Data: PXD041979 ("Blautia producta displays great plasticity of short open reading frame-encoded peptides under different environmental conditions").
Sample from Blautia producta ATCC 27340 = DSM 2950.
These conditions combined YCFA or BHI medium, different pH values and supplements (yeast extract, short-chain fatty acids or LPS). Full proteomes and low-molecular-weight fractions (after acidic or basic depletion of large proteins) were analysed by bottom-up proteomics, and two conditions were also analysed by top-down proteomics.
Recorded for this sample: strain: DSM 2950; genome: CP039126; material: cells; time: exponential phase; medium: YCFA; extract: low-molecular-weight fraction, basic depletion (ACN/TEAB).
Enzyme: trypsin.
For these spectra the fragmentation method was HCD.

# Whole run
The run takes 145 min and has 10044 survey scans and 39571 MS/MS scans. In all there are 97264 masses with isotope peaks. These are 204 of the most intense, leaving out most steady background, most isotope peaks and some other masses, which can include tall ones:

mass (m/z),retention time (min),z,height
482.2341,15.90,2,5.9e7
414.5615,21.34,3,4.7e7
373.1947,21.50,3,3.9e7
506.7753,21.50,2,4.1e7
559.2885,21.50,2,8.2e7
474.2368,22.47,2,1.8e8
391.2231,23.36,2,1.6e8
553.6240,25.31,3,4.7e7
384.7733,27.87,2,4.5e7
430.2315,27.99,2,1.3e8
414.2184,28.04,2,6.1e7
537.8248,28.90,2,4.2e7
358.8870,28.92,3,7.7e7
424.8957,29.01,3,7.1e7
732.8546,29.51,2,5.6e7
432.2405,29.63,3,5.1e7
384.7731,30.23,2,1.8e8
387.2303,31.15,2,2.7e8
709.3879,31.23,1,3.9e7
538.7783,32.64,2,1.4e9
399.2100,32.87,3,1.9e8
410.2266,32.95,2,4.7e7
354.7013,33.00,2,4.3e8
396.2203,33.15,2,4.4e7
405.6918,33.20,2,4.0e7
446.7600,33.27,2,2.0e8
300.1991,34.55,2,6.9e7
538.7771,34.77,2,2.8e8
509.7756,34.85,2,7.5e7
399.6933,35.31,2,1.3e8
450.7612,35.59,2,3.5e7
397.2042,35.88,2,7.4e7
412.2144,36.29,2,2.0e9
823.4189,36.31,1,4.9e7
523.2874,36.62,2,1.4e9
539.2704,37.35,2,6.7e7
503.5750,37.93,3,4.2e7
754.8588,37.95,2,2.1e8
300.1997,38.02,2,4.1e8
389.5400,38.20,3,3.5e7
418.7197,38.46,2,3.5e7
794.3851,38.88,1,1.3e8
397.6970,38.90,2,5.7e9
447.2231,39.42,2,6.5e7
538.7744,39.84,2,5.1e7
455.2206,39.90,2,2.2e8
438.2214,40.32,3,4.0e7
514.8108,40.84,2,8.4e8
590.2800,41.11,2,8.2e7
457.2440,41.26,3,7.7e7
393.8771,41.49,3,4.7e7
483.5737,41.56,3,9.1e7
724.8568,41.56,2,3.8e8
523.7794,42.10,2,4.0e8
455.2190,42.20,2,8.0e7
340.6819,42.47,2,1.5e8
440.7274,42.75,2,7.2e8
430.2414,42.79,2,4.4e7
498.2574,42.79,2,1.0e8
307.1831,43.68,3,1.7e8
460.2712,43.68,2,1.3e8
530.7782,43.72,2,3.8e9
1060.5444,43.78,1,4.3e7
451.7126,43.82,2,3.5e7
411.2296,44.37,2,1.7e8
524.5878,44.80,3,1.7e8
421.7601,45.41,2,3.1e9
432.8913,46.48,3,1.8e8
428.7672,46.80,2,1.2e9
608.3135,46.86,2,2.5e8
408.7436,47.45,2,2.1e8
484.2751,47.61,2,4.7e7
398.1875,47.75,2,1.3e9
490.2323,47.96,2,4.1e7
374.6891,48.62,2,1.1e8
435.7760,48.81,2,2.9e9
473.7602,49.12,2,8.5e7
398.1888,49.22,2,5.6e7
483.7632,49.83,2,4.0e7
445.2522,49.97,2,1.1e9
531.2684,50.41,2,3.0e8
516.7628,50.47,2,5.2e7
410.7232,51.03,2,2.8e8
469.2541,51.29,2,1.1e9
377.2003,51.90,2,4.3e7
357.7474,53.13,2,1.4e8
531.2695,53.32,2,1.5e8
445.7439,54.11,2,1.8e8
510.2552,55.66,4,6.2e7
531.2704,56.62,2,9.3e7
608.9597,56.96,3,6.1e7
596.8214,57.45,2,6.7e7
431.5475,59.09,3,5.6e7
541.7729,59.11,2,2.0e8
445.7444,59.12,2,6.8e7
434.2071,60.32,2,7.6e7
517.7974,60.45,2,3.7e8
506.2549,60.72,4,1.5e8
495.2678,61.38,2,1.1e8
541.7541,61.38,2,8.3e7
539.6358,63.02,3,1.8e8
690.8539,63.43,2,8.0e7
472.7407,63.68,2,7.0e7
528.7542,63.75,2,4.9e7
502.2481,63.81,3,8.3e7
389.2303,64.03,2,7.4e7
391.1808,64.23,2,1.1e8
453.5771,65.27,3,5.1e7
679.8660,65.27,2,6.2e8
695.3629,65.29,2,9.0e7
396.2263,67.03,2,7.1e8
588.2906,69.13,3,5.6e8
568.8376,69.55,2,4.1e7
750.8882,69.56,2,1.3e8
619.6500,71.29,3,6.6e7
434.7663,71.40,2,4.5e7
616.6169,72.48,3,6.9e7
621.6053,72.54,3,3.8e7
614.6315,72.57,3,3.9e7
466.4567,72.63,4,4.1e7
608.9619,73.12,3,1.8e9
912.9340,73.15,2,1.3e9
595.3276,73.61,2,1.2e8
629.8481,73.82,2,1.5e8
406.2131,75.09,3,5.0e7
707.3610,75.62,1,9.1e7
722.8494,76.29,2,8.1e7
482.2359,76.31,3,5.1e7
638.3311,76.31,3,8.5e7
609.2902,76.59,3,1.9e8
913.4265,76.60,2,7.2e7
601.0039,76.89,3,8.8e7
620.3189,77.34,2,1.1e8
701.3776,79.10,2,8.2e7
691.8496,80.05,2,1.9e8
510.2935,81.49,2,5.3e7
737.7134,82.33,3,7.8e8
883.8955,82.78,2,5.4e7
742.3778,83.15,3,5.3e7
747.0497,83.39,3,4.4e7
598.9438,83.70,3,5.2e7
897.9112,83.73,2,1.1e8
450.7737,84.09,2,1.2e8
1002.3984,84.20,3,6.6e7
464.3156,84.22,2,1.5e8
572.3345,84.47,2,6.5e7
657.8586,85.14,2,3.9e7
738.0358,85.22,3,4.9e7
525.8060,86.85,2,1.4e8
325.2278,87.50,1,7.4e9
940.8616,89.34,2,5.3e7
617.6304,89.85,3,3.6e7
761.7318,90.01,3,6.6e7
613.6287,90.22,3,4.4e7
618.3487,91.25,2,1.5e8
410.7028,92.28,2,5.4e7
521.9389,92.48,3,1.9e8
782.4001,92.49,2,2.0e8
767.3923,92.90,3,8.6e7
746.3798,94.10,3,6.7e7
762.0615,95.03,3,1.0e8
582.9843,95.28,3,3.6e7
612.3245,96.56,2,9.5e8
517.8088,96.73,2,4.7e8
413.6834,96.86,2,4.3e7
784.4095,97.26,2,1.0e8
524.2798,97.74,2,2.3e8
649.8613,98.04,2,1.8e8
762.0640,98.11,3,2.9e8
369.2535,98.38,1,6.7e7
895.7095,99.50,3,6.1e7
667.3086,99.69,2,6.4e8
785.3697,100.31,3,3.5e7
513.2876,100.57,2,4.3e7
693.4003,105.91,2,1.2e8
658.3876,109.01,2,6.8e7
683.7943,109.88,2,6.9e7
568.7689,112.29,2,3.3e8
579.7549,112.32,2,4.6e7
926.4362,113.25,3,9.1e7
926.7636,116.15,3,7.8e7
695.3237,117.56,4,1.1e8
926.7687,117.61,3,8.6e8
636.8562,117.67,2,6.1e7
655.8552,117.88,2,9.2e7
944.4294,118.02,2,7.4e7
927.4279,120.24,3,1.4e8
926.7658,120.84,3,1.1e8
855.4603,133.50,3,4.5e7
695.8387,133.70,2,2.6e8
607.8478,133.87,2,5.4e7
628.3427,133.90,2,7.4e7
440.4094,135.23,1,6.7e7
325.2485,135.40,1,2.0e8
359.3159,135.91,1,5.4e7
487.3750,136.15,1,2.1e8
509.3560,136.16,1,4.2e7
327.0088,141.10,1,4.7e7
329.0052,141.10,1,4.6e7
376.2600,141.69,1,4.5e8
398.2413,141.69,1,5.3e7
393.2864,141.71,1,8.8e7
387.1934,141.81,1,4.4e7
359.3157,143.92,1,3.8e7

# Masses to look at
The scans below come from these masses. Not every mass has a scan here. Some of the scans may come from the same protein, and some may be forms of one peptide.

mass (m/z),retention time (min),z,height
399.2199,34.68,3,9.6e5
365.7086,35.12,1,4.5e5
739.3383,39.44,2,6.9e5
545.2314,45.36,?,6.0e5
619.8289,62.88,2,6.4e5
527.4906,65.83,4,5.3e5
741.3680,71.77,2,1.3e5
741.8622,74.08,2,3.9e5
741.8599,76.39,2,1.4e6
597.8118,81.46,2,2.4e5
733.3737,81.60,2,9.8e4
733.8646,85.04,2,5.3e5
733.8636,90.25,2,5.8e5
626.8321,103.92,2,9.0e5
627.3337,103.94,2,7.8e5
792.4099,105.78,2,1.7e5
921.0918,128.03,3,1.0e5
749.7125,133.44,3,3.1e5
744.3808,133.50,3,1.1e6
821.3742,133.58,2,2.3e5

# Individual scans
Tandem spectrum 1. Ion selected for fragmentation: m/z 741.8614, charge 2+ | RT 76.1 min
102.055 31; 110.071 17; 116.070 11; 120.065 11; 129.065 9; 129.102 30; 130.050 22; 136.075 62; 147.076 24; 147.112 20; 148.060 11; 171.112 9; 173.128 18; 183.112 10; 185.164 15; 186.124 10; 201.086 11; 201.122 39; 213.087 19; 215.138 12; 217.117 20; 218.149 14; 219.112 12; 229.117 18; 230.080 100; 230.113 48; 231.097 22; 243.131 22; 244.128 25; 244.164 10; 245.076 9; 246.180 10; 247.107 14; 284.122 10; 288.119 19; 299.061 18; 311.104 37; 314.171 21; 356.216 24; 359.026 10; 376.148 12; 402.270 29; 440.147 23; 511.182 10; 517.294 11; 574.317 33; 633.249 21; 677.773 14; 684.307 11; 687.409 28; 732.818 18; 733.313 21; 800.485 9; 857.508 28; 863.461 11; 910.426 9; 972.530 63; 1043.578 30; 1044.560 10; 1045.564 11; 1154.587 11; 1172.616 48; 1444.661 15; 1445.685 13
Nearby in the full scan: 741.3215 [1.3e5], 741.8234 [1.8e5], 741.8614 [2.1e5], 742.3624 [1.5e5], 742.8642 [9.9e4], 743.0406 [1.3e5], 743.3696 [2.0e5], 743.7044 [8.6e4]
Top hit: YM[Oxidation]EAN[Deamidated]GLLGN[Deamidated]GVVK
Probability: 99%
Ion assignments: 147.11 y(1)+, 246.18 y(2)+, 402.27 y(4)+, 517.29 y(5)+, 574.32 y(6)+, 687.41 y(7)+, 800.49 y(8)+, 857.51 y(9)+, 972.53 y(10)+, 1043.58 y(11)+, 1172.62 y(12)+, 311.10 b(2)+, 440.15 b(3)+, 511.18 b(4)+, 129.10 y(1)-H2O+, 1154.59 y(12)-H2O+, 247.11 b(2)-CH4SO+, 376.15 b(3)-CH4SO+, 102.06 imm(E), 136.08 imm(Y)

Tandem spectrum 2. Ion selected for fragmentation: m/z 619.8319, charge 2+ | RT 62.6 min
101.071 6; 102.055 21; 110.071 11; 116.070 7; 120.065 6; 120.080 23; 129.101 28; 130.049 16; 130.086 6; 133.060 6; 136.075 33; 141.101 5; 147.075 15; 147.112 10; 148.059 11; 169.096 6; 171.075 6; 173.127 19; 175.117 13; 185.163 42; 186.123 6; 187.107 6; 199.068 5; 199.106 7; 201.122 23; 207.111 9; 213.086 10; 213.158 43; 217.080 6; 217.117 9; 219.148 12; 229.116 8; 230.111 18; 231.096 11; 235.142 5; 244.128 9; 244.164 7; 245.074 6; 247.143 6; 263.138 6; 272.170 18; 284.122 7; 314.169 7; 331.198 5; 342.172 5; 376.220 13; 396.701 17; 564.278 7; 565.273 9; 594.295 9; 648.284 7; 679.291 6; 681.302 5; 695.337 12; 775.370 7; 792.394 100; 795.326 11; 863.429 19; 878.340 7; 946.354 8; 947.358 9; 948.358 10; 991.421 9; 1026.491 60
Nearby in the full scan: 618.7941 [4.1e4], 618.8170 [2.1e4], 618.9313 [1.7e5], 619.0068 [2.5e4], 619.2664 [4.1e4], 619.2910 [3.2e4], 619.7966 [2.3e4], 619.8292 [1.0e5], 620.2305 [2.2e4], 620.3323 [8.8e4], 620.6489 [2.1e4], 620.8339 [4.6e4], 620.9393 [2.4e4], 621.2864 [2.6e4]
Top hit: IVYAPTFSANR
Probability: 99%
Ion assignments: 175.12 y(1)+, 594.30 y(5)+, 695.34 y(6)+, 792.39 y(7)+, 396.70 y(7)++, 863.43 y(8)+, 1026.49 y(9)+, 213.16 b(2)+, 376.22 b(3)+, 775.37 y(7)-NH3+, 185.16 a(2)+, 141.10 int(AP-CO), 169.10 int(AP), 199.11 int(PT), 235.14 int(VY-CO), 263.14 int(VY), 120.08 imm(F), 136.08 imm(Y)

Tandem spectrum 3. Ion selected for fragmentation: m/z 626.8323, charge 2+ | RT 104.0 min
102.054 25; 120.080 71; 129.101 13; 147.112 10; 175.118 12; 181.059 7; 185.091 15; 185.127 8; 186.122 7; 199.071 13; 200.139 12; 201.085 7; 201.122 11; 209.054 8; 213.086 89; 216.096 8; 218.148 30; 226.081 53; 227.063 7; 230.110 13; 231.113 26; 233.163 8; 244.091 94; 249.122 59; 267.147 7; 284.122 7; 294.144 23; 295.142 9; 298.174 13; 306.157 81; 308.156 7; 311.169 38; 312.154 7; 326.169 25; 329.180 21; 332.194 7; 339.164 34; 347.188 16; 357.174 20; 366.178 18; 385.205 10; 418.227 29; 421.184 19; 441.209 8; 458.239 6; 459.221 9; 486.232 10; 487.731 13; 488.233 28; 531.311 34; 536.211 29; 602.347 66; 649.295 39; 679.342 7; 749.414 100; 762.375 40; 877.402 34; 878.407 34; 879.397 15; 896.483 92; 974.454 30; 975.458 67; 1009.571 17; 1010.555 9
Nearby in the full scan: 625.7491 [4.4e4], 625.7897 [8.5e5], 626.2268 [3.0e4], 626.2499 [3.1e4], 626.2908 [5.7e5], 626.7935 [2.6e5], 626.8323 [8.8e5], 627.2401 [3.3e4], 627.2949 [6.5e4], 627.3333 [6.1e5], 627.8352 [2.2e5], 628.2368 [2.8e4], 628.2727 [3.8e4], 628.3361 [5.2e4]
Top hit: ENIFFALAEAK
Probability: 99%
Ion assignments: 147.11 y(1)+, 218.15 y(2)+, 347.19 y(3)+, 418.23 y(4)+, 531.31 y(5)+, 602.35 y(6)+, 749.41 y(7)+, 896.48 y(8)+, 1009.57 y(9)+, 244.09 b(2)+, 357.17 b(3)+, 129.10 y(1)-H2O+, 200.14 y(2)-H2O+, 201.12 y(2)-NH3+, 226.08 b(2)-H2O+, 227.06 b(2)-NH3+, 339.16 b(3)-H2O+, 486.23 b(4)-H2O+, 102.05 a(1)+, 216.10 a(2)+, 329.18 a(3)+, 185.13 int(AL), 201.09 int(AE), 267.15 int(FF-CO), 295.14 int(FF), 332.19 int(FAL), 366.18 int(FFA), 385.21 int(ALAE), 120.08 imm(F)
Likely co-fragmented peptide: EFPDIIDDMR, 2+, precursor 625.79. Ions: 175.12 y(1)+, 306.16 y(2)+, 421.18 y(3)+, 536.21 y(4)+, 649.30 y(5)+, 762.38 y(6)+, 877.40 y(7)+, 974.45 y(8)+

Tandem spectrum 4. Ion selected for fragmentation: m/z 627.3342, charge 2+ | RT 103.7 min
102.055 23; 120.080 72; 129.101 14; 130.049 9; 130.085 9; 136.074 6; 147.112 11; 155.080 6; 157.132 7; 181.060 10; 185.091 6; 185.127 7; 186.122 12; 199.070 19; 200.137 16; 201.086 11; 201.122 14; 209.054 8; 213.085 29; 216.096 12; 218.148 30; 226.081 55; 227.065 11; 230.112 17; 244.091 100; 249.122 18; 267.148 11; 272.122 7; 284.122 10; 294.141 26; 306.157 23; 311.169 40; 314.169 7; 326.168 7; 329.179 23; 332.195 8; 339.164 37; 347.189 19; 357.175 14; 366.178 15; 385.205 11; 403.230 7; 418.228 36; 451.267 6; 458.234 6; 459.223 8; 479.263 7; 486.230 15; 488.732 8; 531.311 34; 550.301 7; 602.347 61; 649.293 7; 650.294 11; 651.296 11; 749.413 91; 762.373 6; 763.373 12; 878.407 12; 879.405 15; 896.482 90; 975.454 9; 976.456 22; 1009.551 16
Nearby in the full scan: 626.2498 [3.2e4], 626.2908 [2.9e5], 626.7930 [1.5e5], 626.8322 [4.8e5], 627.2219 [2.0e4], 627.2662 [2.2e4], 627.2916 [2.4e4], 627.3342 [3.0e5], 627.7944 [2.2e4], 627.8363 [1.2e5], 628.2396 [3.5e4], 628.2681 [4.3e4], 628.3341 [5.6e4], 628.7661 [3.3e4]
Top hit: ENIFFALAEAK isolated at M+1
Probability: 99%
Ion assignments: 147.11 y(1)+, 218.15 y(2)+, 347.19 y(3)+, 418.23 y(4)+, 531.31 y(5)+, 602.35 y(6)+, 749.41 y(7)+, 896.48 y(8)+, 244.09 b(2)+, 357.18 b(3)+, 129.10 y(1)-H2O+, 130.09 y(1)-NH3+, 200.14 y(2)-H2O+, 201.12 y(2)-NH3+, 226.08 b(2)-H2O+, 227.07 b(2)-NH3+, 339.16 b(3)-H2O+, 486.23 b(4)-H2O+, 102.06 a(1)+, 216.10 a(2)+, 329.18 a(3)+, 157.13 int(AL-CO), 185.13 int(AL), 201.09 int(AE), 272.12 int(AEA), 314.17 int(LAE), 332.20 int(FAL), 366.18 int(FFA), 385.21 int(ALAE), 403.23 int(FALA), 479.26 int(IFFA), 120.08 imm(F)

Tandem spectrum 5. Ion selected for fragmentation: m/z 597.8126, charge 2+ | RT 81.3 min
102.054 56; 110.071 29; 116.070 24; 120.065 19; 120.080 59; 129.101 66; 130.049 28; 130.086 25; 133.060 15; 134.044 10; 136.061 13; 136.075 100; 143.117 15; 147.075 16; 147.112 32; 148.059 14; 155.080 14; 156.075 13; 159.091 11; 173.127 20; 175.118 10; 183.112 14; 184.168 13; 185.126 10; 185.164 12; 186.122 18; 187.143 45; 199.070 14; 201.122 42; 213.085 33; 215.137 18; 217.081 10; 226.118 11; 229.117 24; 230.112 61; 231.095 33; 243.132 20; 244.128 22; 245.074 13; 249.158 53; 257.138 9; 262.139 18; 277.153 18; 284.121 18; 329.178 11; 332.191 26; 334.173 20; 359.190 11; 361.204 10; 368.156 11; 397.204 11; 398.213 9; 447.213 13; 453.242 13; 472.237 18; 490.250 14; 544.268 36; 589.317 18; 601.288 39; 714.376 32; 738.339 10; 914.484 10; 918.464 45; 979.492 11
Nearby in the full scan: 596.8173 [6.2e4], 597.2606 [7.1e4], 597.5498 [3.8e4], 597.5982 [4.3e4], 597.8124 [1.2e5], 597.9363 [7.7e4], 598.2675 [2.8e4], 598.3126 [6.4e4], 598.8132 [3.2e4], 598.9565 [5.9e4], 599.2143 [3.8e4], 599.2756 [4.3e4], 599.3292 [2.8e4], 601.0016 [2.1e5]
Top hit: IYGFLGPN[Deamidated]GAGK
Probability: 98%
Ion assignments: 147.11 y(1)+, 332.19 y(4)+, 447.21 y(5)+, 544.27 y(6)+, 601.29 y(7)+, 714.38 y(8)+, 918.46 y(10)+, 277.15 b(2)+, 334.17 b(3)+, 129.10 y(1)-H2O+, 130.09 y(1)-NH3+, 186.12 y(2)-H2O+, 249.16 a(2)+, 368.16 int(YGF), 120.08 imm(F), 136.08 imm(Y)

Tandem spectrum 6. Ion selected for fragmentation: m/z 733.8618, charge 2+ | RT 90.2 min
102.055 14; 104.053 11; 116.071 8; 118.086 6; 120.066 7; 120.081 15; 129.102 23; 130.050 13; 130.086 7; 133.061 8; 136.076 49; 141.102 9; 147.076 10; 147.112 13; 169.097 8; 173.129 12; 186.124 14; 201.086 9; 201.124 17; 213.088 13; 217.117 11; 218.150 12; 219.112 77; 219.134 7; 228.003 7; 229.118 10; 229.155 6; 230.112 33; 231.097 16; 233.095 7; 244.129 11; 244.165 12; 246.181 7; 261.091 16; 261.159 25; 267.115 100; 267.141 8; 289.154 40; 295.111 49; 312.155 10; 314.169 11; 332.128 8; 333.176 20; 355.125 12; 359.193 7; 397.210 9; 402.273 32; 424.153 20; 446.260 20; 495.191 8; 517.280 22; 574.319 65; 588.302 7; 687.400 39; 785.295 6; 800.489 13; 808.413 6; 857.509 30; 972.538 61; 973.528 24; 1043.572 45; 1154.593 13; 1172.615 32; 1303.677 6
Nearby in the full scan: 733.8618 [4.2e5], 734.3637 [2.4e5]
Relative to scan 1, this peptide measures about 16.00 Da lighter. Shared peaks include scan 1's y(4)+, y(6)+, y(7)+, y(8)+, y(9)+, y(10)+, y(11)+ and y(12)+. Shifted by that mass: scan 1's b(2)+ to 295.11, b(3)+ to 424.15, b(4)+ to 495.19.
Top hit: YMEAN[Deamidated]GLLGN[Deamidated]GVVK
Probability: 99%
Ion assignments: 147.11 y(1)+, 246.18 y(2)+, 402.27 y(4)+, 574.32 y(6)+, 687.40 y(7)+, 800.49 y(8)+, 857.51 y(9)+, 972.54 y(10)+, 1043.57 y(11)+, 1172.62 y(12)+, 295.11 b(2)+, 424.15 b(3)+, 495.19 b(4)+, 129.10 y(1)-H2O+, 130.09 y(1)-NH3+, 229.16 y(2)-NH3+, 267.12 a(2)+, 201.09 int(EA), 233.10 int(ME-CO), 261.09 int(ME), 332.13 int(MEA), 102.06 imm(E), 104.05 imm(M), 136.08 imm(Y)

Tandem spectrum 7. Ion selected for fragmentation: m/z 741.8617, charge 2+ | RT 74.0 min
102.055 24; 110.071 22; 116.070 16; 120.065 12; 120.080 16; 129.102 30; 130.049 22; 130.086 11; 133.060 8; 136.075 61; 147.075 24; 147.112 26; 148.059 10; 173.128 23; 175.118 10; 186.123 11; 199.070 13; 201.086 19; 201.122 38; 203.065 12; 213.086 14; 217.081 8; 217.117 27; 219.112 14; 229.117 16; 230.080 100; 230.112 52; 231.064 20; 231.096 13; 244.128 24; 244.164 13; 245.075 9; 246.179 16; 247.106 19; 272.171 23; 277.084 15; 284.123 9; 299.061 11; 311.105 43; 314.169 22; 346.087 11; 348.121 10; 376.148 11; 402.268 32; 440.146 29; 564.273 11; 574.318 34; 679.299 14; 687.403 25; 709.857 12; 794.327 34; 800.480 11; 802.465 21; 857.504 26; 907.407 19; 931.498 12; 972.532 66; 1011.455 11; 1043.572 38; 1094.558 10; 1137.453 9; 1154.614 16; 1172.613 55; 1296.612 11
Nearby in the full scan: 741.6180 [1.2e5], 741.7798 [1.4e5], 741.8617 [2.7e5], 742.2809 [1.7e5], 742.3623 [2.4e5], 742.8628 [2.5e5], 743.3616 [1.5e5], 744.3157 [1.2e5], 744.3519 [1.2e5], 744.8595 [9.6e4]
The same precursor as scan 1, but 2 min earlier. Recurring here: that scan's y(4)+, y(6)+, y(7)+, y(8)+, y(9)+, y(10)+, y(11)+ and y(12)+.
Top hit: YM[Oxidation]EAN[Deamidated]GLLGN[Deamidated]GVVK
Probability: 99%
Ion assignments: 147.11 y(1)+, 246.18 y(2)+, 402.27 y(4)+, 574.32 y(6)+, 687.40 y(7)+, 800.48 y(8)+, 857.50 y(9)+, 972.53 y(10)+, 1043.57 y(11)+, 1172.61 y(12)+, 311.11 b(2)+, 440.15 b(3)+, 129.10 y(1)-H2O+, 130.09 y(1)-NH3+, 1154.61 y(12)-H2O+, 247.11 b(2)-CH4SO+, 376.15 b(3)-CH4SO+, 709.86 precursor-CH4SO++, 348.12 int(M[Oxidation]EA), 102.06 imm(E), 136.08 imm(Y)

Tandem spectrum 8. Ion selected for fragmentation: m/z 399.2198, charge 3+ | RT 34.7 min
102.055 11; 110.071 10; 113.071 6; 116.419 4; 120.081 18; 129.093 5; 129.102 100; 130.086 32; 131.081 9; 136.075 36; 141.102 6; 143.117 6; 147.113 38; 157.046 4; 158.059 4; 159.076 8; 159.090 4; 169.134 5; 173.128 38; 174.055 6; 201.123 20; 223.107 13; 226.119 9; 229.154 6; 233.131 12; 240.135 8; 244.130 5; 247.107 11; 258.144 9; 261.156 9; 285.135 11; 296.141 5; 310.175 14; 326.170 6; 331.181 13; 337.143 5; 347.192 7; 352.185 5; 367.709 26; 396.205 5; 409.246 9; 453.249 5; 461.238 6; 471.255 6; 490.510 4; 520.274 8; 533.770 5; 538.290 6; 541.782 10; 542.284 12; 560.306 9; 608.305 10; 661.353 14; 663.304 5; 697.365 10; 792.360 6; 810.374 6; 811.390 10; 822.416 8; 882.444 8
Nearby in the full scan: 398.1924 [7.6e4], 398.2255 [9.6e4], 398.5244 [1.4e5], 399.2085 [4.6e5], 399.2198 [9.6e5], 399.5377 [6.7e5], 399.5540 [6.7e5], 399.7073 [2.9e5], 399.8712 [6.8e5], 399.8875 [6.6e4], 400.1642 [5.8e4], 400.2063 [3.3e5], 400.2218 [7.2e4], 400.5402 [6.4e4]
Top hit: ISLANHGLENK
Probability: 99%
Ion assignments: 147.11 y(1)+, 261.16 y(2)+, 131.08 y(2)++, 560.31 y(5)+, 697.37 y(6)+, 882.44 y(8)+, 541.78 y(10)++, 201.12 b(2)+, 347.19 b(7)++, 129.10 y(1)-H2O+, 130.09 y(1)-NH3+, 244.13 y(2)-NH3+, 173.13 a(2)+, 102.06 imm(E), 110.07 imm(H), 542.28 y(10)++ isotope

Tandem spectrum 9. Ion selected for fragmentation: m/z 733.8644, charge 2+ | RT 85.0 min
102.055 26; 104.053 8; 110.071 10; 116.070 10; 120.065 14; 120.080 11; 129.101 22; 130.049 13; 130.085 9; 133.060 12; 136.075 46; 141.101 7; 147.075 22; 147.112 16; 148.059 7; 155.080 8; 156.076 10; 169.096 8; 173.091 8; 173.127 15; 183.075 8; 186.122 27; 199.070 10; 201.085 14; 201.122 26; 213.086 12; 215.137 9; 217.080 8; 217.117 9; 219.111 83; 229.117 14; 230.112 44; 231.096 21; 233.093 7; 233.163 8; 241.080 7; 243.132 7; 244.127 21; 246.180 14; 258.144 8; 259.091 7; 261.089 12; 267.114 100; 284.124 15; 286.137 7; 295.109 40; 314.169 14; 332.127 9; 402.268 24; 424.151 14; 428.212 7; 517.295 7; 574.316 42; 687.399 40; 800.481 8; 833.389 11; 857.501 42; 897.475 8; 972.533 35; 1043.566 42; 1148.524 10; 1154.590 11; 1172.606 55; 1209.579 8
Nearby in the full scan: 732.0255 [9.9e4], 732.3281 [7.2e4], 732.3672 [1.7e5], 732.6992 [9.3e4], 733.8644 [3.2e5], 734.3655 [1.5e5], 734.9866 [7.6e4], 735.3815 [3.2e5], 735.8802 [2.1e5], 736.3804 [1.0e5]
Same precursor as scan 6, but 5 min earlier. Shared peaks include that scan's y(4)+, y(6)+, y(7)+, y(8)+, y(9)+, y(10)+, y(11)+ and y(12)+.
Top hit: YMEAN[Deamidated]GLLGN[Deamidated]GVVK
Probability: 99%
Ion assignments: 147.11 y(1)+, 246.18 y(2)+, 402.27 y(4)+, 517.30 y(5)+, 574.32 y(6)+, 687.40 y(7)+, 800.48 y(8)+, 857.50 y(9)+, 972.53 y(10)+, 1043.57 y(11)+, 1172.61 y(12)+, 295.11 b(2)+, 424.15 b(3)+, 129.10 y(1)-H2O+, 130.09 y(1)-NH3+, 1154.59 y(12)-H2O+, 267.11 a(2)+, 173.09 int(EA-CO), 183.08 int(EA-H2O), 201.09 int(EA), 233.09 int(ME-CO), 261.09 int(ME), 286.14 int(N[Deamidated]GL), 332.13 int(MEA), 102.06 imm(E), 104.05 imm(M), 136.08 imm(Y)

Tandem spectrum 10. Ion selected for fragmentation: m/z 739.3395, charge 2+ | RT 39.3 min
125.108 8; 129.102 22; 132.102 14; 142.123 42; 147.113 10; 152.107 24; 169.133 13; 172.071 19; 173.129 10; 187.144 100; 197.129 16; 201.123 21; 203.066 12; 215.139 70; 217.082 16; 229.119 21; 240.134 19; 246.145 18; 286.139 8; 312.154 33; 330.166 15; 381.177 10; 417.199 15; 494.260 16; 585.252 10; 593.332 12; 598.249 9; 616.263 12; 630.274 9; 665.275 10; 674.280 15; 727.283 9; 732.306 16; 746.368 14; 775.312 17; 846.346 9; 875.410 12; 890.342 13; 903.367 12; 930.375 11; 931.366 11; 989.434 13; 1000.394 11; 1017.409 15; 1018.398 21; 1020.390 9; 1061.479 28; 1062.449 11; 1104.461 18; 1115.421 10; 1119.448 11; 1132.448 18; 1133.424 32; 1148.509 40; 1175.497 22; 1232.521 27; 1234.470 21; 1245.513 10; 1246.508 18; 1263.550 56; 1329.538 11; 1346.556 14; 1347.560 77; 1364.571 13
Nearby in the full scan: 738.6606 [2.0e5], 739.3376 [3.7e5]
Top hit: LTDSGEEKEDAGNI
Probability: 99%
Ion assignments: 132.10 y(1)+, 246.15 y(2)+, 746.37 y(7)+, 875.41 y(8)+, 1061.48 y(10)+, 1148.51 y(11)+, 1263.55 y(12)+, 1364.57 y(13)+, 215.14 b(2)+, 330.17 b(3)+, 417.20 b(4)+, 732.31 b(7)+, 989.43 b(9)+, 1104.46 b(10)+, 1175.50 b(11)+, 1232.52 b(12)+, 1346.56 b(13)+, 229.12 y(2)-NH3+, 286.14 y(3)-NH3+, 1245.51 y(12)-H2O+, 1246.51 y(12)-NH3+, 1347.56 y(13)-NH3+, 674.28 y(13)-NH3++, 197.13 b(2)-H2O+, 312.15 b(3)-H2O+, 585.25 b(6)-H2O+, 1329.54 b(13)-NH3+, 665.28 b(13)-NH3++, 187.14 a(2)+, 172.07 int(GN), 203.07 int(DS), 217.08 int(TD)

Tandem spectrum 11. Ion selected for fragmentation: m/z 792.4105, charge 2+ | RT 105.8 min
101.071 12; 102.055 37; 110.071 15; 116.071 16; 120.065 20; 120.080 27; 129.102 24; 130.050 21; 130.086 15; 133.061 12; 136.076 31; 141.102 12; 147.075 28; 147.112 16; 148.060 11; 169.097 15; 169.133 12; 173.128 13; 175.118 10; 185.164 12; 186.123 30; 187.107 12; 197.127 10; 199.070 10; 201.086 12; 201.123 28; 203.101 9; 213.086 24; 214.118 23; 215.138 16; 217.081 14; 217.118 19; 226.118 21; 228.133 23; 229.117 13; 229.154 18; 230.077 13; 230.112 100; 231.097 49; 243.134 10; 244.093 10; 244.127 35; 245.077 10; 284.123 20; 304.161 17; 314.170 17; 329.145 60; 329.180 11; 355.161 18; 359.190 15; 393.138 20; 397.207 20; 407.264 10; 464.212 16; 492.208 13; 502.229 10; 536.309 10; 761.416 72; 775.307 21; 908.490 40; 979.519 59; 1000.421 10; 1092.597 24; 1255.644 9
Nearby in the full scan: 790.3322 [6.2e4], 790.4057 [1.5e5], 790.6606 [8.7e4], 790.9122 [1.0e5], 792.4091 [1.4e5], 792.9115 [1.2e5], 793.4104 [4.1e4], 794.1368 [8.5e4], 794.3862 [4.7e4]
Top hit: VNDYIAFPQEFLK
Probability: 99%
Ion assignments: 147.11 y(1)+, 407.26 y(3)+, 536.31 y(4)+, 761.42 y(6)+, 908.49 y(7)+, 979.52 y(8)+, 1092.60 y(9)+, 214.12 b(2)+, 329.15 b(3)+, 492.21 b(4)+, 129.10 y(1)-H2O+, 130.09 y(1)-NH3+, 186.12 a(2)+, 464.21 a(4)+, 355.16 int(PQE), 393.14 int(NDY), 502.23 int(FPQE), 101.07 imm(Q), 102.06 imm(E), 120.08 imm(F), 136.08 imm(Y)

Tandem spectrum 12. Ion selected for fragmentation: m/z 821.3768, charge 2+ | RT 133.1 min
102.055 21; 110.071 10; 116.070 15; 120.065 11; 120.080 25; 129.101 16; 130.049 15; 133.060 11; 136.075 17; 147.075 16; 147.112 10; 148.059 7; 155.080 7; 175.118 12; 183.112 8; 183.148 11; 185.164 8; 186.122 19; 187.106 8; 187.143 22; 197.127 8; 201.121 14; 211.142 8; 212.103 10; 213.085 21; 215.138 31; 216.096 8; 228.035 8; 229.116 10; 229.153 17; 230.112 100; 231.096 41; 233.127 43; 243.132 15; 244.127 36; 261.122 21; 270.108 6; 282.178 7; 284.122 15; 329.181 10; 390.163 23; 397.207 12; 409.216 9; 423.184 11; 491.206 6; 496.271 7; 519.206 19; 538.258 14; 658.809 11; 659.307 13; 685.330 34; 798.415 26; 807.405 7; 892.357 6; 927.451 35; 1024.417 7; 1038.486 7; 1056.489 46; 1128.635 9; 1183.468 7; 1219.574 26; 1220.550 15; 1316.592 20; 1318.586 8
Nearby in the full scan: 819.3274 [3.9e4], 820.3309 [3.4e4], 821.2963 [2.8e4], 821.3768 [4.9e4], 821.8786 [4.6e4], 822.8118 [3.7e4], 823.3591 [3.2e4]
Top hit: [Gln->pyro-Glu]-QDVPYEELFEAYR
Probability: 99%
Ion assignments: 175.12 y(1)+, 409.22 y(3)+, 538.26 y(4)+, 685.33 y(5)+, 798.42 y(6)+, 927.45 y(7)+, 1056.49 y(8)+, 1219.57 y(9)+, 1316.59 y(10)+, 658.81 y(10)++, 423.18 b(4)+, 1038.49 y(8)-H2O+, 390.16 int(PYE), 519.21 int(PYEE), 102.06 imm(E), 120.08 imm(F), 136.08 imm(Y), 659.31 y(10)++ isotope

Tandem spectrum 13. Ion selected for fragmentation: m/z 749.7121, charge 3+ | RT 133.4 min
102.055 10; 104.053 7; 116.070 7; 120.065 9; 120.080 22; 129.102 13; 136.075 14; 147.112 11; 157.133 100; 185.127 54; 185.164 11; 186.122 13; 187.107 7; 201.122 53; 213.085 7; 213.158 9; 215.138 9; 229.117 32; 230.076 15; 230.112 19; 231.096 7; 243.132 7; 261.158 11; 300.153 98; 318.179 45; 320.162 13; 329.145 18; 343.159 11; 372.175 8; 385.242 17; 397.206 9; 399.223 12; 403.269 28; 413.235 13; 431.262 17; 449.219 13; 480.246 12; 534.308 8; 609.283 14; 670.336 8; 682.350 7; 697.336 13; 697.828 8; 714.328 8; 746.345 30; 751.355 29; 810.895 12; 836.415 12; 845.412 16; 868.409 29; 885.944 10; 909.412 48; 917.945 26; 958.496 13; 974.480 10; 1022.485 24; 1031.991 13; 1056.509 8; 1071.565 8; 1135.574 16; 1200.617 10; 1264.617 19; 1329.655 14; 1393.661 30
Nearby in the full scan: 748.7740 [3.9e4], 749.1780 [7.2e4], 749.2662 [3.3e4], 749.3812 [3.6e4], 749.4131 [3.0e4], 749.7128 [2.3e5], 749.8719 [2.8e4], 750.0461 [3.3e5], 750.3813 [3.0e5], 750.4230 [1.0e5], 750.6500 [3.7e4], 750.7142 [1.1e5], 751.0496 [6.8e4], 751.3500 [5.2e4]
Top hit: ALDIVDNIEELIYHESM[Oxidation]VK
Probability: 99%
Ion assignments: 147.11 y(1)+, 480.25 y(4)+, 609.28 y(5)+, 746.35 y(6)+, 909.41 y(7)+, 1022.49 y(8)+, 1135.57 y(9)+, 1264.62 y(10)+, 1393.66 y(11)+, 697.34 y(11)++, 810.90 y(13)++, 868.41 y(14)++, 917.95 y(15)++, 974.48 y(16)++, 1031.99 y(17)++, 185.13 b(2)+, 300.15 b(3)+, 413.24 b(4)+, 129.10 y(1)-H2O+, 682.35 y(6)-CH4SO+, 845.41 y(7)-CH4SO+, 958.50 y(8)-CH4SO+, 1200.62 y(10)-CH4SO+, 1329.66 y(11)-CH4SO+, 836.42 y(14)-CH4SO++, 885.94 y(15)-CH4SO++, 157.13 a(2)+, 385.24 a(4)+, 185.16 int(IV-CO), 201.12 int(LD-CO), 213.16 int(IV), 215.14 int(IE-CO), 229.12 int(LD), 230.08 int(DN), 243.13 int(IE), 329.15 int(VDN), 343.16 int(DNI), 372.18 int(IEE), 102.06 imm(E), 104.05 imm(M), 136.08 imm(Y)

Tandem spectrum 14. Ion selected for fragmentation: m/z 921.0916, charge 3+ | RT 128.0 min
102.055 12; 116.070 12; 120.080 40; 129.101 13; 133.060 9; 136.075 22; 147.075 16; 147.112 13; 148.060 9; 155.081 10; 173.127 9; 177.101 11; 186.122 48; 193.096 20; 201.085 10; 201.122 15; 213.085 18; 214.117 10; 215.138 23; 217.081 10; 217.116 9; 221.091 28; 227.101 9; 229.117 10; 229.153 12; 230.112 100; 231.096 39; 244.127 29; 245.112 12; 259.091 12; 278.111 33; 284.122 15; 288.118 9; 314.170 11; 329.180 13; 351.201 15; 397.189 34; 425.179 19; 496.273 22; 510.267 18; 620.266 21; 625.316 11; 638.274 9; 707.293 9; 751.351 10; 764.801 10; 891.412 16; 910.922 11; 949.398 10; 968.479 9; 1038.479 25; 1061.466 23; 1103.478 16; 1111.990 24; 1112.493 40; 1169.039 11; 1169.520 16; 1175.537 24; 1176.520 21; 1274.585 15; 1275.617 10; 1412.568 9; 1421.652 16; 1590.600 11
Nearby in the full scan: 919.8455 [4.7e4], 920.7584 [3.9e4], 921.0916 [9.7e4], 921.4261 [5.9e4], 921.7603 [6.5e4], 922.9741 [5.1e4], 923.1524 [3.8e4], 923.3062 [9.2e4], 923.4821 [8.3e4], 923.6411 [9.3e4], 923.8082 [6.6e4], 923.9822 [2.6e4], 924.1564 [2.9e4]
Top hit: not identified

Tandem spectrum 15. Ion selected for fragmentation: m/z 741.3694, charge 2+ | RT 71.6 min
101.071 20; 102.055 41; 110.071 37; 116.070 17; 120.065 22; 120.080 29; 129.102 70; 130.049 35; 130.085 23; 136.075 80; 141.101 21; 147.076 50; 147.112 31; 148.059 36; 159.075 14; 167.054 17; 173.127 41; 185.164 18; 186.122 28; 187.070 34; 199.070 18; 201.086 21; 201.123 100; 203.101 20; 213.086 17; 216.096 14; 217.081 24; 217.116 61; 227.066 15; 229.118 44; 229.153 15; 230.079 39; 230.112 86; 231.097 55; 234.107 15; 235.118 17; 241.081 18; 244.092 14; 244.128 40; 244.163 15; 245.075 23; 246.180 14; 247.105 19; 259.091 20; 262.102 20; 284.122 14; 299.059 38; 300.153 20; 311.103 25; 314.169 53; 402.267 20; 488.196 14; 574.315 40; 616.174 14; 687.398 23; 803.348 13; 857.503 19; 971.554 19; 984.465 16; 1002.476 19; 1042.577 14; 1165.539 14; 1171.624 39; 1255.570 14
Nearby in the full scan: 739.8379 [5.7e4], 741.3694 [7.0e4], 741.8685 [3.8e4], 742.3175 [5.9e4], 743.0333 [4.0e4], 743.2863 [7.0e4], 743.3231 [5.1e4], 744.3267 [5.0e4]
Against scan 1, this peptide measures about 0.98 Da lighter. Recurring here: that scan's b(2)+, y(1)+, y(2)+, y(4)+, y(6)+, y(7)+ and y(9)+. Moved by the same mass: that scan's y(10)+ to 971.55, y(11)+ to 1042.58, y(12)+ to 1171.62.
Top hit: YM[Oxidation]EANGLLGN[Deamidated]GVVK
Probability: 95%
Ion assignments: 147.11 y(1)+, 246.18 y(2)+, 402.27 y(4)+, 574.32 y(6)+, 687.40 y(7)+, 857.50 y(9)+, 971.55 y(10)+, 1042.58 y(11)+, 1171.62 y(12)+, 311.10 b(2)+, 129.10 y(1)-H2O+, 130.09 y(1)-NH3+, 229.15 y(2)-NH3+, 247.11 b(2)-CH4SO+, 102.06 imm(E), 136.08 imm(Y)

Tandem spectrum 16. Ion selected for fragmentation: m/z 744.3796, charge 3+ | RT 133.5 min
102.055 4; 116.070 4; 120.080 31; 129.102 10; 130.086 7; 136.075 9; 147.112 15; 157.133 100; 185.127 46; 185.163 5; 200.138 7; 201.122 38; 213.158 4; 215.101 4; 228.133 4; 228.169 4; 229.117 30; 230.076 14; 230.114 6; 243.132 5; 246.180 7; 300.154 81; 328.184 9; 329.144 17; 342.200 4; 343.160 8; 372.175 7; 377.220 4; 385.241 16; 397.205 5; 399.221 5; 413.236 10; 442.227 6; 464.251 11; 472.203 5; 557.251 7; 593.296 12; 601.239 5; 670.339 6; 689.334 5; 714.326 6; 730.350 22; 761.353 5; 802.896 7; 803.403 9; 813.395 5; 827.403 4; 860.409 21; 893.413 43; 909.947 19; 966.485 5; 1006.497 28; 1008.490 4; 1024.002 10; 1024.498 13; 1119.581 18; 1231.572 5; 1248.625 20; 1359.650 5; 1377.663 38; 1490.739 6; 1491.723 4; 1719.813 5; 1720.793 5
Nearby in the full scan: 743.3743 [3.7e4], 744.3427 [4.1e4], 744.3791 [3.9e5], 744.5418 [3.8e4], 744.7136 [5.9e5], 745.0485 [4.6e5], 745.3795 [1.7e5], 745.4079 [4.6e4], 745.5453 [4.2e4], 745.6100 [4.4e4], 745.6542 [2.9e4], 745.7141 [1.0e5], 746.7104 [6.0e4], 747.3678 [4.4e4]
Relative to scan 13, the neutral mass is about 16.00 Da lighter. Recurring here: that scan's b(2)+, b(3)+, b(4)+ and y(1)+. Shifted by that mass: scan 13's y(4)+ to 464.25, y(5)+ to 593.30, y(6)+ to 730.35, y(7)+ to 893.41, y(8)+ to 1006.50.
Top hit: ALDIVDNIEELIYHESMVK
Probability: 99%
Ion assignments: 147.11 y(1)+, 246.18 y(2)+, 377.22 y(3)+, 464.25 y(4)+, 593.30 y(5)+, 730.35 y(6)+, 893.41 y(7)+, 1006.50 y(8)+, 1119.58 y(9)+, 1248.63 y(10)+, 1377.66 y(11)+, 689.33 y(11)++, 1490.74 y(12)+, 802.90 y(13)++, 1719.81 y(14)+, 860.41 y(14)++, 909.95 y(15)++, 966.49 y(16)++, 1024.00 y(17)++, 185.13 b(2)+, 300.15 b(3)+, 413.24 b(4)+, 129.10 y(1)-H2O+, 130.09 y(1)-NH3+, 228.17 y(2)-H2O+, 1359.65 y(11)-H2O+, 157.13 a(2)+, 385.24 a(4)+, 185.16 int(IV-CO), 200.14 int(NI-CO), 201.12 int(LD-CO), 213.16 int(IV), 215.10 int(VD), 228.13 int(NI), 229.12 int(LD), 230.08 int(DN), 243.13 int(IE), 328.18 int(DIV), 329.14 int(VDN), 342.20 int(LDI), 343.16 int(DNI), 372.18 int(IEE), 442.23 int(IVDN), 472.20 int(DNIE), 102.06 imm(E), 136.08 imm(Y), 803.40 y(13)++ isotope, 1024.50 y(17)++ isotope

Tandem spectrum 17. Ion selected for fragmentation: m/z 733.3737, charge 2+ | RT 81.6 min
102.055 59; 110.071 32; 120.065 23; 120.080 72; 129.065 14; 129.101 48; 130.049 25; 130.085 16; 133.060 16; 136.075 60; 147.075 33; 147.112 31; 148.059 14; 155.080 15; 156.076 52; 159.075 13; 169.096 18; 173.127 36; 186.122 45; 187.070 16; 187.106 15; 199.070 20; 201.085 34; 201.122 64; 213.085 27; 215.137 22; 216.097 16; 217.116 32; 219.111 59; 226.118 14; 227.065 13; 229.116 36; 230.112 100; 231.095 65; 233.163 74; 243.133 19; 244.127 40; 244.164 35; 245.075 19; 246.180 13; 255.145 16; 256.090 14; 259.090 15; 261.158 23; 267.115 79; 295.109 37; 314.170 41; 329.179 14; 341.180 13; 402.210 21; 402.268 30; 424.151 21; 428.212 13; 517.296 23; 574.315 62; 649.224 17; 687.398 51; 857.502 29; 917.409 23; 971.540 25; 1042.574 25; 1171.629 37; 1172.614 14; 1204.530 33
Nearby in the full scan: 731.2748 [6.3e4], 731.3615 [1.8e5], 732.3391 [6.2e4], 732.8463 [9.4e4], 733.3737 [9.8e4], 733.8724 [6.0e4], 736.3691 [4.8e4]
Against scan 6, this peptide measures about 0.98 Da lighter. Recurring here: that scan's b(2)+, b(3)+, y(1)+, y(2)+, y(4)+, y(6)+, y(7)+ and y(9)+. Shifted by that mass: that scan's y(10)+ to 971.54, y(11)+ to 1042.57, y(12)+ to 1171.63.
Top hit: YMEANGLLGN[Deamidated]GVVK
Probability: 98%
Ion assignments: 147.11 y(1)+, 246.18 y(2)+, 402.27 y(4)+, 517.30 y(5)+, 574.32 y(6)+, 687.40 y(7)+, 857.50 y(9)+, 971.54 y(10)+, 1042.57 y(11)+, 1171.63 y(12)+, 295.11 b(2)+, 424.15 b(3)+, 129.10 y(1)-H2O+, 130.09 y(1)-NH3+, 649.22 b(6)-NH3+, 267.12 a(2)+, 102.06 imm(E), 136.08 imm(Y)

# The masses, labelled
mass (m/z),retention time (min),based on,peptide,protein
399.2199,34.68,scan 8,ISLANHGLENK,Homocysteine S-methyltransferase family protein (A0ABX6JAS2)
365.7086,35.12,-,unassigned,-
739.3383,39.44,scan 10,LTDSGEEKEDAGNI,ABC transporter ATP-binding protein (A0ABX6J948)
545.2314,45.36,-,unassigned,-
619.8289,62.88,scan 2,IVYAPTFSANR,Homocysteine S-methyltransferase family protein (A0ABX6JAS2)
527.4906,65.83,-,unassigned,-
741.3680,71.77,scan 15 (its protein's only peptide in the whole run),YM[Oxidation]EANGLLGN[Deamidated]GVVK,Uncharacterized protein (A0ABX6JAQ5) (rests on one peptide)
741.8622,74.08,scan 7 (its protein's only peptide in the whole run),YM[Oxidation]EAN[Deamidated]GLLGN[Deamidated]GVVK,Uncharacterized protein (A0ABX6JAQ5) (rests on one peptide)
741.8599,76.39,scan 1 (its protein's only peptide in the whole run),YM[Oxidation]EAN[Deamidated]GLLGN[Deamidated]GVVK,Uncharacterized protein (A0ABX6JAQ5) (rests on one peptide)
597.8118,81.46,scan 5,IYGFLGPN[Deamidated]GAGK,ABC transporter ATP-binding protein (A0ABX6J948)
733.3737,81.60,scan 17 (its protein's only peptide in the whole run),YMEANGLLGN[Deamidated]GVVK,Uncharacterized protein (A0ABX6JAQ5) (rests on one peptide)
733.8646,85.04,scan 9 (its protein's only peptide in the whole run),YMEAN[Deamidated]GLLGN[Deamidated]GVVK,Uncharacterized protein (A0ABX6JAQ5) (rests on one peptide)
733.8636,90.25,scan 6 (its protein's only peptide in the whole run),YMEAN[Deamidated]GLLGN[Deamidated]GVVK,Uncharacterized protein (A0ABX6JAQ5) (rests on one peptide)
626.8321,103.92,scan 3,ENIFFALAEAK,ABC transporter ATP-binding protein (A0ABX6J948)
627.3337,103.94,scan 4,ENIFFALAEAK isolated at M+1,ABC transporter ATP-binding protein (A0ABX6J948)
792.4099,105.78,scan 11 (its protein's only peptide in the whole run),VNDYIAFPQEFLK,Efflux RND transporter periplasmic adaptor subunit (A0ABX6J899) (rests on one peptide)
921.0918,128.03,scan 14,unassigned,-
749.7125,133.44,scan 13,ALDIVDNIEELIYHESM[Oxidation]VK,ABC transporter ATP-binding protein (A0ABX6J948)
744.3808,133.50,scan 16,ALDIVDNIEELIYHESMVK,ABC transporter ATP-binding protein (A0ABX6J948)
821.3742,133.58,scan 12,[Gln->pyro-Glu]-QDVPYEELFEAYR,Homocysteine S-methyltransferase family protein (A0ABX6JAS2)

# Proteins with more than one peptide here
- Scans 2, 8 and 12: 3 peptides of Homocysteine S-methyltransferase family protein (GXM18_18050, A0ABX6JAS2). These scans cover residues 61-82 and 114-126 of its 285 residues.
- Scans 3, 4, 5, 10, 13 and 16: 4 peptides of ABC transporter ATP-binding protein (GXM18_14700, A0ABX6J948). These scans cover residues 29-40, 242-260, 277-287 and 307-320 of its 320 residues.